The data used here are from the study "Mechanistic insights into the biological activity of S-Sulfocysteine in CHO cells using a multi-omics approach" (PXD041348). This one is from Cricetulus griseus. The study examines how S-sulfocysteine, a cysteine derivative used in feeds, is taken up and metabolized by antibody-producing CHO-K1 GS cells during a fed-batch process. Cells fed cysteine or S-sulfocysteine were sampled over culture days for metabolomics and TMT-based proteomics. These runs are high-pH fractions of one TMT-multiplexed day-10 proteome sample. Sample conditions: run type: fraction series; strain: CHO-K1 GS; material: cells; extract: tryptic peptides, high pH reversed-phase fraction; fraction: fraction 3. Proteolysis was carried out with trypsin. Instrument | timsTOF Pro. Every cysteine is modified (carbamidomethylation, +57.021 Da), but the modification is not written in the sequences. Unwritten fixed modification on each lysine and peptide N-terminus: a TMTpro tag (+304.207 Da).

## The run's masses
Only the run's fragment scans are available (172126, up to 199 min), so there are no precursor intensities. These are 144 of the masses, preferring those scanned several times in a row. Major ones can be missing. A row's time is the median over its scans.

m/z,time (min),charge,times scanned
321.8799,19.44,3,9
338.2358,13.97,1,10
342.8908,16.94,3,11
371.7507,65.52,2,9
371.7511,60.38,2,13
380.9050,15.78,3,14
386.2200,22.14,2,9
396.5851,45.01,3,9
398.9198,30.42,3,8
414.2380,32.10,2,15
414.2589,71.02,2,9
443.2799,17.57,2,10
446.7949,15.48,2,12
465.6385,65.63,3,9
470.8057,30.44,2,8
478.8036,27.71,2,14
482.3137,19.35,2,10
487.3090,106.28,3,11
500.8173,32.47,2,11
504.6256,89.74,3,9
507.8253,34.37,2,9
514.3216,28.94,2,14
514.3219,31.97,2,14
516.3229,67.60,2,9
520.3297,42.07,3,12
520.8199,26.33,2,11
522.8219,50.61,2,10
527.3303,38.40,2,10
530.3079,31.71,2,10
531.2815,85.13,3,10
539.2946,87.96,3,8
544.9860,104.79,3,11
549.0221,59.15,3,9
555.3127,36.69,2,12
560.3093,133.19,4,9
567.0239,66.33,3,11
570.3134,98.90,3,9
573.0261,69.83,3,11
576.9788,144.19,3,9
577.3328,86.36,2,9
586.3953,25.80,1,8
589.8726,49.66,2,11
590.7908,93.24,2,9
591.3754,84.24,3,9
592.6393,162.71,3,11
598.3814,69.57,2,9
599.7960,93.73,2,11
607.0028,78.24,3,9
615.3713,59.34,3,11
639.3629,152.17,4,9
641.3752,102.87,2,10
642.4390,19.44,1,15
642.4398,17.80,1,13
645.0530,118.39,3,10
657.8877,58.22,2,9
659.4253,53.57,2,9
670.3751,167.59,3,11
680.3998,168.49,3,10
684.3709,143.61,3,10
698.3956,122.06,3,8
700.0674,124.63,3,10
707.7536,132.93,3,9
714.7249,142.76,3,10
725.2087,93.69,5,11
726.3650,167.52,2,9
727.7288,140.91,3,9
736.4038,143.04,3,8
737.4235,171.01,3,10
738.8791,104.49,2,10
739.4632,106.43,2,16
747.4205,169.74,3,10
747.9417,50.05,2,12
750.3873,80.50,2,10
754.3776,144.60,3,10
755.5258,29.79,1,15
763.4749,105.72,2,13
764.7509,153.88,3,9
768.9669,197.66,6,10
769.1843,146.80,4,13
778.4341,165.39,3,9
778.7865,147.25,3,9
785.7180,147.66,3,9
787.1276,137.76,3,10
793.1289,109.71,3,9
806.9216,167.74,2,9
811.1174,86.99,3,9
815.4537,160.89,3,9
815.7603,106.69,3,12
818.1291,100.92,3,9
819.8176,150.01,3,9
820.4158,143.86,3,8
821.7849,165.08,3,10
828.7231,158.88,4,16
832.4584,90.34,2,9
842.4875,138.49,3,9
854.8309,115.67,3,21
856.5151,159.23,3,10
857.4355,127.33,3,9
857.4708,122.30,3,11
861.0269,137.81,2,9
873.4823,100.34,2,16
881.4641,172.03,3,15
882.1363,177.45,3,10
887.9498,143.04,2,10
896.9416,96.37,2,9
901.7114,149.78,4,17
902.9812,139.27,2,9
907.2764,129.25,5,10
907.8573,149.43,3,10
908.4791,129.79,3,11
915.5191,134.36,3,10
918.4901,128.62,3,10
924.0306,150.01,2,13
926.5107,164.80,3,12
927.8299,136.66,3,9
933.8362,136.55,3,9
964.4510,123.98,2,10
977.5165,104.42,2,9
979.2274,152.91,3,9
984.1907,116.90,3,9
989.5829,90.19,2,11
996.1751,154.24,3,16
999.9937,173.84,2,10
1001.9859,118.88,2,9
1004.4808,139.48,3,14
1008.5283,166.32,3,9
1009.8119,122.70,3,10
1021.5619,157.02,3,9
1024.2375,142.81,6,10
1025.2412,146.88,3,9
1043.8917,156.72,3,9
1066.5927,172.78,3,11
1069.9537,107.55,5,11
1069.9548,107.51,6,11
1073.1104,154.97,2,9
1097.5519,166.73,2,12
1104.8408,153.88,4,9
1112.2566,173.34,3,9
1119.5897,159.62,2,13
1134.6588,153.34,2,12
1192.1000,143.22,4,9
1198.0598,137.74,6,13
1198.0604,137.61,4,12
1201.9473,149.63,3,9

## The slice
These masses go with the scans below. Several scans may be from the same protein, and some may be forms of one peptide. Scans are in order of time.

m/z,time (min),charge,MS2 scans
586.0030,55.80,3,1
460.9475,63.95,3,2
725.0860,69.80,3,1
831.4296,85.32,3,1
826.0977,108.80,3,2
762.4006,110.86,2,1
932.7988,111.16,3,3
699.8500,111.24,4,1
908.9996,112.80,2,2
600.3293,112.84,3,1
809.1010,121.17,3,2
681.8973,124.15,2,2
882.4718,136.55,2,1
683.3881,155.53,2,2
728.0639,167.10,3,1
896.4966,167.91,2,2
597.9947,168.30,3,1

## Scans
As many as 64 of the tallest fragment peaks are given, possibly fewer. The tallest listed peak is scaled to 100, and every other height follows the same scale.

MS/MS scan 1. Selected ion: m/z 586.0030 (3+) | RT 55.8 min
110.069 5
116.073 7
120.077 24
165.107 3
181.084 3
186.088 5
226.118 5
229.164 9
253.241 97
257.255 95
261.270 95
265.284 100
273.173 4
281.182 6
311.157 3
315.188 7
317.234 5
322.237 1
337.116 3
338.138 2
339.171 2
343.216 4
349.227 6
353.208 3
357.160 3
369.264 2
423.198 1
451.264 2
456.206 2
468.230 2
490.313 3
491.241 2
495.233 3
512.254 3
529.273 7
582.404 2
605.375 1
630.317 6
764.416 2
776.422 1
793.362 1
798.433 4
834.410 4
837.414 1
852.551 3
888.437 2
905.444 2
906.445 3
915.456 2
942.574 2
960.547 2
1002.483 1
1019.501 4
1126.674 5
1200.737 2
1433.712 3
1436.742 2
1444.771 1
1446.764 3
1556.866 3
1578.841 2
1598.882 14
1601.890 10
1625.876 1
Fragment matches:
y4 529.273
y5 +T 630.317
y7 +GF 834.410
y8 +A 905.444
y9 +N 1019.501
b1++ +K 369.264
b4++ +NAG 490.313
b5 +F 1126.674
y4-NH3 512.254
y8-NH3 888.437
y9-NH3 1002.483
b6-H2O++ 605.375
Leading candidate: KNAGFTPQER
Probability: 90%

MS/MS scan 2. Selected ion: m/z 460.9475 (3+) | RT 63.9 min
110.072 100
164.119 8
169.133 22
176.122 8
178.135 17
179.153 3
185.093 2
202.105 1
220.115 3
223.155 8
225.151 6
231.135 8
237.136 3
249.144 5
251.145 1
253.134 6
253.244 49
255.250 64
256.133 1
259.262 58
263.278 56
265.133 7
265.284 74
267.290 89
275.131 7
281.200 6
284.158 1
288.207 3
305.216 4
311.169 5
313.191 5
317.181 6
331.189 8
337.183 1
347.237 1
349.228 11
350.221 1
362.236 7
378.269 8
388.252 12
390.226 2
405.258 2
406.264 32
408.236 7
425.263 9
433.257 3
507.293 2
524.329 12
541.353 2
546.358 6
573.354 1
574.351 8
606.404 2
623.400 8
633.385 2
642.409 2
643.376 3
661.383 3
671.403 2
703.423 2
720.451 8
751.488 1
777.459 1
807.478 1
Fragment matches:
y2 +IR 288.207
y3 +H 425.263
y4 +V 524.329
y5 +V 623.400
y6 +P 720.451
y7 +S 807.478
b1 +T 406.264
b3 +PA 574.351
b4 +S 661.383
y3-NH3 408.236
y6-NH3 703.423
b4-H2O 643.376
a1 378.269
a3 546.358
a4 633.385
int. SPV 284.158
int. VHI 350.221
int. PVVH 433.257
immonium H 110.072
whole tag 305.216
Leading candidate: TPASPVVHIR
Probability: 99%

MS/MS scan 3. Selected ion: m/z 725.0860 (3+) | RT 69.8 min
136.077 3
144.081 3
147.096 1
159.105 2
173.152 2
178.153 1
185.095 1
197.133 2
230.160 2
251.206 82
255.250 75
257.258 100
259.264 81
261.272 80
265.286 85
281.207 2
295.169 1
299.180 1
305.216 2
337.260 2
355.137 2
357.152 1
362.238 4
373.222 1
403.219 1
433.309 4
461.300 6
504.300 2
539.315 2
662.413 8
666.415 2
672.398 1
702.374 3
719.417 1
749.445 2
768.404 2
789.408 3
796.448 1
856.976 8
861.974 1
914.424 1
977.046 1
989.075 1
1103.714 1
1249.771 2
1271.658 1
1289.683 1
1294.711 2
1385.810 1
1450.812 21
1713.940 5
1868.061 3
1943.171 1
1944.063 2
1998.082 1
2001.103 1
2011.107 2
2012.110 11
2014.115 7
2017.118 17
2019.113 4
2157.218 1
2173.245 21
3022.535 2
Fragment matches:
y3 +NTK 666.415
y9++ 856.976
b1 +G 362.238
b2 +V 461.300
b6 1249.771
b10++ 861.974
a2 433.309
precursor-NH3+++ 719.417
precursor 2173.245
whole tag 305.216
Leading candidate: GVPVCKEENTK
Probability: 90%

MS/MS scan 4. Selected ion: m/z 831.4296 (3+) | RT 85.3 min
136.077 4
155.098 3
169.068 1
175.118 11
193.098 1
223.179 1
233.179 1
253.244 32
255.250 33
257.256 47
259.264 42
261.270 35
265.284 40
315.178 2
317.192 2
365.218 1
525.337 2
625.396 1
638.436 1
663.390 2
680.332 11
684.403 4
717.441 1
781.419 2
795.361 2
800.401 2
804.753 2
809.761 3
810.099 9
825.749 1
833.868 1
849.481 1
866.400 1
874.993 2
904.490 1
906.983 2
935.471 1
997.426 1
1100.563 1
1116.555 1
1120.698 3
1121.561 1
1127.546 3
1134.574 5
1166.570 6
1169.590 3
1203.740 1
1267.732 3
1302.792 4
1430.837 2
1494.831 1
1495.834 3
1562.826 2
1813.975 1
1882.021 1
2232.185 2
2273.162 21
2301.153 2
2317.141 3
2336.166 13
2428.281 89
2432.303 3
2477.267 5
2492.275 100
Fragment matches:
y1 +R 175.118
y6 680.332
y7 +D 795.361
y8 +A 866.400
y9 +M 997.426
b5++ 525.337
b6 +A 1120.698
b7 +M(+15.99) 1267.732
b9 +VE 1495.834
b11++ +MA 849.481
b12++ +D 906.983
b13++ +G 935.471
b7-CH4SO 1203.740
b8-CH4SO 1302.792
b17-NH3 2301.153
precursor-CH4SO+++ 810.099
precursor-NH3+++ 825.749
precursor 2492.275
immonium Y 136.077
Leading candidate: SKPGAAM(+15.99)VEMADGYAVDR
Probability: 90%

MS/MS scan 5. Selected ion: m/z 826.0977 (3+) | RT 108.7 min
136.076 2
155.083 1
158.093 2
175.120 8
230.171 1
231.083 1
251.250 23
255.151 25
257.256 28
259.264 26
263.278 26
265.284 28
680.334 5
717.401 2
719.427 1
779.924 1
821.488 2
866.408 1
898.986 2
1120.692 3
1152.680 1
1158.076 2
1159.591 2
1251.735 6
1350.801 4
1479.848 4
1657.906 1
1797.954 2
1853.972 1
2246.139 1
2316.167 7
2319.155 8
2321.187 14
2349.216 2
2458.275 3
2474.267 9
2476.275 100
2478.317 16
Compared with scan 4, this peptide measures about 16.00 Da lighter. Recurring here: scan 4's b6, y1, y6 and y8. Shifted by that mass, divided by the ion's charge: that scan's b7 to 1251.735, b9 to 1479.848, b12++ to 898.986.
Fragment matches:
y1 +R 175.120
y6 680.334
y8 +AD 866.408
b6 1120.692
b7 +M 1251.735
b8 +V 1350.801
b9 +E 1479.848
b12++ +MAD 898.986
b13 +G 1853.972
y1-NH3 158.093
precursor 2476.275
immonium Y 136.076
Leading candidate: SKPGAAMVEMADGYAVDR
Probability: 90%

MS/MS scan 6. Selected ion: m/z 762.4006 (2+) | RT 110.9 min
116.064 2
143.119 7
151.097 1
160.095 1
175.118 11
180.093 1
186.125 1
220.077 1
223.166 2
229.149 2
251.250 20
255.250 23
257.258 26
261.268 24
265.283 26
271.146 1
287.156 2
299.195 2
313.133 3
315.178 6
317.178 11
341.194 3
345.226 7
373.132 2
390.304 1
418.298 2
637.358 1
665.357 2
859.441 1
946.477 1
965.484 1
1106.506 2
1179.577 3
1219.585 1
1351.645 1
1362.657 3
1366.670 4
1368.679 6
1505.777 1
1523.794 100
Fragment matches:
y1 +R 175.118
y3 +GL 345.226
y7 859.441
y8 +S 946.477
y9 +C 1106.506
b1 +I 418.298
b3 +CS 665.357
b5 +WN 965.484
b7 +VD 1179.577
b8-NH3 1219.585
a1 390.304
a3 637.358
precursor 1523.794
Leading candidate: ICSWNVDGLR
Probability: 90%

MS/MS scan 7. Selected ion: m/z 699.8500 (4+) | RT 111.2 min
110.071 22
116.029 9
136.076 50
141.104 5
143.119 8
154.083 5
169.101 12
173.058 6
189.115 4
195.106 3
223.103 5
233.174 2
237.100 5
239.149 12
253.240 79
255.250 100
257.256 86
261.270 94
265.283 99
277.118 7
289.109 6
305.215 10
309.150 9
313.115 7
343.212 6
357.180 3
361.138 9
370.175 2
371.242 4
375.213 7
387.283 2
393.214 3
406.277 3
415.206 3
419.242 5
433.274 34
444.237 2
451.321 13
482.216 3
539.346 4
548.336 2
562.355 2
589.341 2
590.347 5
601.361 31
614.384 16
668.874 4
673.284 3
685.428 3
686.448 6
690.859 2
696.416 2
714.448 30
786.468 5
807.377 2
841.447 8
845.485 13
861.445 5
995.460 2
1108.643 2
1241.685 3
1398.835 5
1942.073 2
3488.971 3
Fragment matches:
y1 +K 451.321
y2 +Y 614.384
y4 +CS 861.445
b1 +Q 433.274
b3 +PA 601.361
b4 +I 714.448
b5 +M 845.485
a4 686.448
int. PGQS 370.175
immonium Y 136.076
whole tag 305.215
Leading candidate: QPAIMPGQSYGLEDGSCSYK
Probability: 90%

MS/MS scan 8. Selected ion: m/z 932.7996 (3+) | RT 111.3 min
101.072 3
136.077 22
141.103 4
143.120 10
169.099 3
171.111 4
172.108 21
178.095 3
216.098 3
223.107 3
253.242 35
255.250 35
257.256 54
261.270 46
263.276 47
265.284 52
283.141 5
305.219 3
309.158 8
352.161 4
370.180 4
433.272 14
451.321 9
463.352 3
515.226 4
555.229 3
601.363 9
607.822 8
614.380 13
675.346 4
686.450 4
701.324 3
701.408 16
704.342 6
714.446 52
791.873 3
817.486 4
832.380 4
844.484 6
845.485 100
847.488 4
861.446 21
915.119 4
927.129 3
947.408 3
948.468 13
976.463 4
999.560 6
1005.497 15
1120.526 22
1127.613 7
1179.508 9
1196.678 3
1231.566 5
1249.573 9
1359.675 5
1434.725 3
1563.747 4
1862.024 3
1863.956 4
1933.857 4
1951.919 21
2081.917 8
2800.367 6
Same neutral mass as scan 7, at another charge and at about the same time. Shared peaks include scan 7's b1, b3, b4, b5, y1, y2 and y4.
Fragment matches:
y1 +K 451.321
y2 +Y 614.380
y3 +S 701.408
y4 +C 861.446
y5 +S 948.468
y6 +G 1005.497
y7 +D 1120.526
y8 +E 1249.573
y11++ +YGL 791.873
y15 1951.919
y15++ 976.463
b1 +Q 433.272
b3 +PA 601.363
b4 +I 714.446
b5 +M 845.485
b7 +PG 999.560
b8 +Q 1127.613
b11 +SYG 1434.725
y8-H2O 1231.566
y10-H2O++ 701.324
y15-H2O 1933.857
a4 686.450
a5 817.486
precursor-NH3+++ 927.129
int. GL 171.111
int. QS 216.098
int. PGQ 283.141
immonium Q 101.072
immonium Y 136.077
Leading candidate: QPAIMPGQSYGLEDGSCSYK
Probability: 99%

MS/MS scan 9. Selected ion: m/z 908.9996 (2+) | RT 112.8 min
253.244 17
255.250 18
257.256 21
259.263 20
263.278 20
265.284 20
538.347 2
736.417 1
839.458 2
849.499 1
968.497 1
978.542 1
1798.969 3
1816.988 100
Fragment matches:
y2 +SK 538.347
y4 +WD 839.458
y5 +E 968.497
b5 736.417
b6 +L 849.499
b7 +E 978.542
precursor 1816.988
Leading candidate: SSSGLLEWDSK
Probability: 90%

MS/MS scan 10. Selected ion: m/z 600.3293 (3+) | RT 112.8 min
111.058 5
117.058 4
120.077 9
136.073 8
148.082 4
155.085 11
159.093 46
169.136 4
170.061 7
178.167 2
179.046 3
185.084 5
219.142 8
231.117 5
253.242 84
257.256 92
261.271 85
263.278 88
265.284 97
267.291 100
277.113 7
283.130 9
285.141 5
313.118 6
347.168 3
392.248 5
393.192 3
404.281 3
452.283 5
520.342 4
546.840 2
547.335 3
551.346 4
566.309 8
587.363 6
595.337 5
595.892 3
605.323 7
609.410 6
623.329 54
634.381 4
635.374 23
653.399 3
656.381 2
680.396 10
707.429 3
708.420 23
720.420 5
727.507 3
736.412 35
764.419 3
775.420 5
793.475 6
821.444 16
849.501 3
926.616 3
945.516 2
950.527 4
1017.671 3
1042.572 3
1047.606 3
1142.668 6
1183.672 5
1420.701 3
Compared with scan 9, the neutral mass is about 18.02 Da lighter. The peaks in common include that scan's b5 and b6. Moved by the same mass: scan 9's y4 to 821.444.
Fragment matches:
y3 +D(-18.01)SK 635.374
y4 +W 821.444
b1 +S 392.248
b3 +SS 566.309
b4 +G 623.329
b5 +L 736.412
b6 +L 849.501
y2-H2O 520.342
b4-H2O 605.323
a4 595.337
a5 708.420
immonium W 159.093
Leading candidate: SSSGLLEWD(-18.01)SK
Probability: 55%
Not ruled out: SSSGLLEWDS(-18.01)K (35%)
Localization is not certain.

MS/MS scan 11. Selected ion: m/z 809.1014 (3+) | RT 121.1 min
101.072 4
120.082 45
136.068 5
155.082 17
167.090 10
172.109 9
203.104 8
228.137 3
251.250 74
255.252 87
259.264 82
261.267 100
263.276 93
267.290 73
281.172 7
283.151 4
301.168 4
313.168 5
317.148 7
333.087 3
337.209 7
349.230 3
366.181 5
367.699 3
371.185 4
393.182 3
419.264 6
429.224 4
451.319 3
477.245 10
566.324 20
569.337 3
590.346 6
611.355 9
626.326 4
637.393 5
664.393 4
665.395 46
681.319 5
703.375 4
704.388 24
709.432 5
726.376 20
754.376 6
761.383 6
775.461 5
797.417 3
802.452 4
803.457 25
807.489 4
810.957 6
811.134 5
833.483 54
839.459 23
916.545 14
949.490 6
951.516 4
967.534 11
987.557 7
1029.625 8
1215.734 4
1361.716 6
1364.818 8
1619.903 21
Fragment matches:
y1 +K 451.319
y2 +C 611.355
y3 +D 726.376
y4 +L 839.459
b2 +NF 566.324
b3 +V 665.395
b5 +PA 833.483
b7 +PG 987.557
a3 637.393
immonium Q 101.072
immonium F 120.082
Leading candidate: NFVPAPGQTELQLDCK
Probability: 99%

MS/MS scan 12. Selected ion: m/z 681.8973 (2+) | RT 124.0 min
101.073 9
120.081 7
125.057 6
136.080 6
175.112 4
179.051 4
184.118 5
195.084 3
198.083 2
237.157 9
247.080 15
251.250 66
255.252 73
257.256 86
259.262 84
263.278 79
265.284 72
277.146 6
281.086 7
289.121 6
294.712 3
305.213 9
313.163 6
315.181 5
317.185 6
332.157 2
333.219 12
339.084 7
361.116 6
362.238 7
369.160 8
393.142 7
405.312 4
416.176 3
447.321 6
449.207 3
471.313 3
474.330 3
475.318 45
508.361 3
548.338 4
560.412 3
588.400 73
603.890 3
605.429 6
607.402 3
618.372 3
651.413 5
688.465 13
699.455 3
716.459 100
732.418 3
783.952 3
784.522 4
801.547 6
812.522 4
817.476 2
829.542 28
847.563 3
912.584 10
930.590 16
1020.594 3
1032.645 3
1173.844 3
Fragment matches:
y3 +QNA 332.157
b1 +G 362.238
b2 +L 475.318
b3 +L 588.400
b4 +Q 716.459
b5 +L 829.542
b6 +T 930.590
y4-NH3 416.176
b5-NH3 812.522
b6-H2O 912.584
a2 447.321
a3 560.412
a4 688.465
a5 801.547
whole tag 305.213
Leading candidate: GLLQLTTQNA
Probability: 99%

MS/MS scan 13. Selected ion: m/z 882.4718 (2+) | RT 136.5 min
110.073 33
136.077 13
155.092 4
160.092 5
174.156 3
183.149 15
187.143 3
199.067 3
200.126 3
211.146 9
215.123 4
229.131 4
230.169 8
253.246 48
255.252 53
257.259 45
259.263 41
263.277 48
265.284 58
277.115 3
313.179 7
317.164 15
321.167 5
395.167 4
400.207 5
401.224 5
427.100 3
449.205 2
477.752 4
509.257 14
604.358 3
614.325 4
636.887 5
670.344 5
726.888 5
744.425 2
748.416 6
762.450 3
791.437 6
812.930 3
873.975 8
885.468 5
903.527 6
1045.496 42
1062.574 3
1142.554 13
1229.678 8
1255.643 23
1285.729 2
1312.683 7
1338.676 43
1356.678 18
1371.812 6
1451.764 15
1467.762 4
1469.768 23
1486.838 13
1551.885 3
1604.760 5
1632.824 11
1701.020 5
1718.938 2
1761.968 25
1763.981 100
Fragment matches:
b5 748.416
b6 +H 885.468
b7 +C 1045.496
b8 +P 1142.554
b9 +I 1255.643
b10 +T 1356.678
b11 +L 1469.768
b12 +Y 1632.824
y5-H2O 604.358
b10-H2O 1338.676
b11-H2O 1451.764
immonium H 110.073
immonium Y 136.077
Leading candidate: ALGSDHCPITLYL
Probability: 99%

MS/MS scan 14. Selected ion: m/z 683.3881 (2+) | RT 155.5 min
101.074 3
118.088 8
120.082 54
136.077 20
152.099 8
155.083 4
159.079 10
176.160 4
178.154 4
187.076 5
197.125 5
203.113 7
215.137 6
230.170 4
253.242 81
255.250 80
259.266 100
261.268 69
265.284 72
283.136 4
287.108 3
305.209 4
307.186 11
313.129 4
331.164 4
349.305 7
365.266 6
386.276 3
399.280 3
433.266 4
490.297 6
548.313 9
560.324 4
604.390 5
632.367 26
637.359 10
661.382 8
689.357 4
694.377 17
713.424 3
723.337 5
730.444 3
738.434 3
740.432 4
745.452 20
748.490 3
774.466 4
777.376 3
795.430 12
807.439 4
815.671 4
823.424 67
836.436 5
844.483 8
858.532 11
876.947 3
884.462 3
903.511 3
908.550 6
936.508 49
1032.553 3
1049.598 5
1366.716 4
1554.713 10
Fragment matches:
y1 +V 118.088
b1 +Q 433.266
b2 +G 490.297
b3 +F 637.359
b4 +G 694.377
b5 +E 823.424
b6 +L 936.508
b7 +L 1049.598
b7-NH3 1032.553
a5 795.430
immonium F 120.082
Leading candidate: QGFGELLQAV
Probability: 99%

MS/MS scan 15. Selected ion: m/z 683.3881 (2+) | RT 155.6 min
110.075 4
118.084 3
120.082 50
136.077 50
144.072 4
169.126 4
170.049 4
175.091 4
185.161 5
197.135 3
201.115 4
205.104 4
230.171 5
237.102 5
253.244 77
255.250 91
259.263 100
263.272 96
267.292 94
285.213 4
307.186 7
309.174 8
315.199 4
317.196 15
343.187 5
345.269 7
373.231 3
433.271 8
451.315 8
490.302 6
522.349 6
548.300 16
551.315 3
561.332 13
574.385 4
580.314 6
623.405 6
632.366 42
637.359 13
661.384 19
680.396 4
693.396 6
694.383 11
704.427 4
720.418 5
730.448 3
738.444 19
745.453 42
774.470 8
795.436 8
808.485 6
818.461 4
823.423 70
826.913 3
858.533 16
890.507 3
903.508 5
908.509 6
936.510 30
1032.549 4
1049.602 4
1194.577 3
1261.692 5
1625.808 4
The same precursor as scan 14 and at about the same time. Shared peaks include that scan's b1, b3, b4, b5, b6, b7 and y1.
Fragment matches:
y1 +V 118.084
b1 +Q 433.271
b3 +GF 637.359
b4 +G 694.383
b5 +E 823.423
b6 +L 936.510
b7 +L 1049.602
b7-NH3 1032.549
a6 908.509
immonium F 120.082
Leading candidate: QGFGELLQAV
Probability: 99%

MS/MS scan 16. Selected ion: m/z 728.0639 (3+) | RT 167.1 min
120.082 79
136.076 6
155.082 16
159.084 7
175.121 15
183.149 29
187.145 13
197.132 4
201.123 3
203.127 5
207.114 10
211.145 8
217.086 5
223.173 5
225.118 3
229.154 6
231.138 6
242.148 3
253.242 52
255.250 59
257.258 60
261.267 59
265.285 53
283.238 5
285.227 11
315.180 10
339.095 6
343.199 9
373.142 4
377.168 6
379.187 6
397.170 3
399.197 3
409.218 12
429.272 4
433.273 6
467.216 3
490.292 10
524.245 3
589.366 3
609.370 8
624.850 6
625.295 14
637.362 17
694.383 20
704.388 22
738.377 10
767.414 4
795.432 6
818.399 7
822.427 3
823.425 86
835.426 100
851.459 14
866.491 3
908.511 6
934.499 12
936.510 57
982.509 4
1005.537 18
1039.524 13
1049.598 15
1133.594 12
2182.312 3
Against scan 14, the neutral mass is about 816.41 Da heavier. Recurring here: scan 14's b1, b2, b3, b4, b5, b6 and b7. Moved by the same mass: scan 14's y1 to 934.499 (y8 here).
Fragment matches:
y1 +R 175.121
y3 +SF 409.218
y4 +D 524.245
y5 +T 625.295
y6 +L 738.377
y7 +P 835.426
y8 +V 934.499
y9 +A 1005.537
y10 +Q 1133.594
b1 +Q 433.273
b2 +G 490.292
b3 +F 637.362
b4 +G 694.383
b5 +E 823.425
b6 +L 936.510
b7 +L 1049.598
y7-NH3 818.399
a3 609.370
a5 795.432
a6 908.511
int. PL-CO 183.149
int. PL 211.145
int. LQ 242.148
immonium F 120.082
Leading candidate: QGFGELLQAVPLTDSFR
Probability: 99%

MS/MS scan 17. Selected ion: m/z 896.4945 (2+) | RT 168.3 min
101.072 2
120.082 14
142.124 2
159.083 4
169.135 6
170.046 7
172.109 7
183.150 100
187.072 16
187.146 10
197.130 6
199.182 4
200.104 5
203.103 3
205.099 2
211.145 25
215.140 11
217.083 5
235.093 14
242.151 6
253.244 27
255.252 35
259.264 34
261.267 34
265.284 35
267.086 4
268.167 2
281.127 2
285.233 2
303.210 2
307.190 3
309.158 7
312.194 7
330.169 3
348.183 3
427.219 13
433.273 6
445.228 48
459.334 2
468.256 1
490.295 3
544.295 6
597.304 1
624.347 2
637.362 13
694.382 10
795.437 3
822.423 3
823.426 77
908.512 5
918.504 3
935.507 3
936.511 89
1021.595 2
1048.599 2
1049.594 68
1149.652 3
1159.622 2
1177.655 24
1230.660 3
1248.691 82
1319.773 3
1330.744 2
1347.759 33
Relative to scan 16, the neutral mass is about 390.20 Da lighter. Recurring here: that scan's b1, b2, b3, b4, b5, b6 and b7. Moved by the same mass: that scan's y5 to 235.093 (y2 here), y7 to 445.228 (y4 here), y8 to 544.295 (y5 here).
Fragment matches:
y2 +TD 235.093
y4 +PL 445.228
y5 +V 544.295
b1 +Q 433.273
b2 +G 490.295
b3 +F 637.362
b4 +G 694.382
b5 +E 823.426
b6 +L 936.511
b7 +L 1049.594
b8 +Q 1177.655
b9 +A 1248.691
b10 +V 1347.759
y2-H2O 217.083
y3-H2O 330.169
y4-H2O 427.219
b6-H2O 918.504
b10-NH3 1330.744
a5 795.437
a6 908.512
a7 1021.595
a8 1149.652
a10 1319.773
int. VP-CO 169.135
int. QA-CO 172.109
int. PL-CO 183.150
int. GE 187.072
int. LT-CO 187.146
int. VP 197.130
int. QA 200.104
int. GF 205.099
int. PL 211.145
int. LT 215.140
int. LQ 242.151
int. AVP 268.167
int. PLT 312.194
immonium Q 101.072
immonium F 120.082
Leading candidate: QGFGELLQAVPLTD
Probability: 99%

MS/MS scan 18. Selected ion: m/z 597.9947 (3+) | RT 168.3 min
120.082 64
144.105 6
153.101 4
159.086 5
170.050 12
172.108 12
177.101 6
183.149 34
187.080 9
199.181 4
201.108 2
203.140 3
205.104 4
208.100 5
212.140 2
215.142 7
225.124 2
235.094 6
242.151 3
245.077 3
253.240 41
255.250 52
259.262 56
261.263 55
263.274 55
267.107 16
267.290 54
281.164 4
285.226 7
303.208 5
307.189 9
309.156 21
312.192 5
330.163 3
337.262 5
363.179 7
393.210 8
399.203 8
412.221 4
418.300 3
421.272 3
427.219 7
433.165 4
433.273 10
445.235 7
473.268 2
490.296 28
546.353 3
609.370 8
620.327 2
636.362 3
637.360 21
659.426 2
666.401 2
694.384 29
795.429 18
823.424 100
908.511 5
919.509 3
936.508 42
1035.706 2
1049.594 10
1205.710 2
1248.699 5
Same neutral mass as scan 17, in a different charge state and at about the same time. The peaks in common include scan 17's b3, b4, b5, b6, b7, b9, y2 and y4.
Fragment matches:
y2 +TD 235.094
y4 +PL 445.235
b1 +Q 433.273
b2 +G 490.296
b3 +F 637.360
b4 +G 694.384
b5 +E 823.424
b6 +L 936.508
b7 +L 1049.594
b9 +QA 1248.699
y3-H2O 330.163
y4-H2O 427.219
b2-NH3 473.268
b3-NH3 620.327
a3 609.370
a5 795.429
a6 908.511
int. PLT 312.192
immonium F 120.082
Leading candidate: QGFGELLQAVPLTD
Probability: 99%

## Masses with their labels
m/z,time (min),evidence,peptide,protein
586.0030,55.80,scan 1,KNAGFTPQER,APE
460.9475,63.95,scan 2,TPASPVVHIR,Hnrnpl
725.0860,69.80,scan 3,GVPVCKEENTK,Ahsa2p
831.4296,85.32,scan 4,SKPGAAM(+15.99)VEMADGYAVDR,Hnrnpl
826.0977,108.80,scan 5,SKPGAAMVEMADGYAVDR,Hnrnpl
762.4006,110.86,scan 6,ICSWNVDGLR,APE
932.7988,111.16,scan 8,QPAIMPGQSYGLEDGSCSYK,Hnrnpl
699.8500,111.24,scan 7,QPAIMPGQSYGLEDGSCSYK,Hnrnpl
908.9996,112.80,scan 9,SSSGLLEWDSK,Hnrnpl
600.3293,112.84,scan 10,SSSGLLEWD(-18.01)SK (site uncertain),Hnrnpl
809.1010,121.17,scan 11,NFVPAPGQTELQLDCK,Ahsa2p
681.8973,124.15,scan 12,GLLQLTTQNA,Ahsa2p
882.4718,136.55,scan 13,ALGSDHCPITLYL,APE
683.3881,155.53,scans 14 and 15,QGFGELLQAV,APE
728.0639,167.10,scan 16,QGFGELLQAVPLTDSFR,APE
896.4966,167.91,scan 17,QGFGELLQAVPLTD,APE
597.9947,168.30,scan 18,QGFGELLQAVPLTD,APE

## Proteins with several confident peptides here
- Scans 1, 6, 13, 14, 15, 16, 17 and 18: 6 peptides of DNA repair nuclease/redox regulator APEX1 (APE, Q9Z2J2). These scans cover residues 63-72, 227-253 and 303-315 of its 317 residues.
- Scans 2, 4, 5, 7, 8, 9 and 10: 4 peptides of Heterogeneous nuclear ribonucleoprotein L isoform X2 (Hnrnpl, A0A9J7JXV1). These scans cover residues 96-105, 452-469, 491-510 and 577-587 of its 624 residues.
- Scans 3, 11 and 12: 3 peptides of Activator of 90 kDa heat shock protein ATPase homolog 2 isoform X3 (Ahsa2p, A0A9J7EV46). These scans cover residues 285-311 and 324-333 of its 333 residues.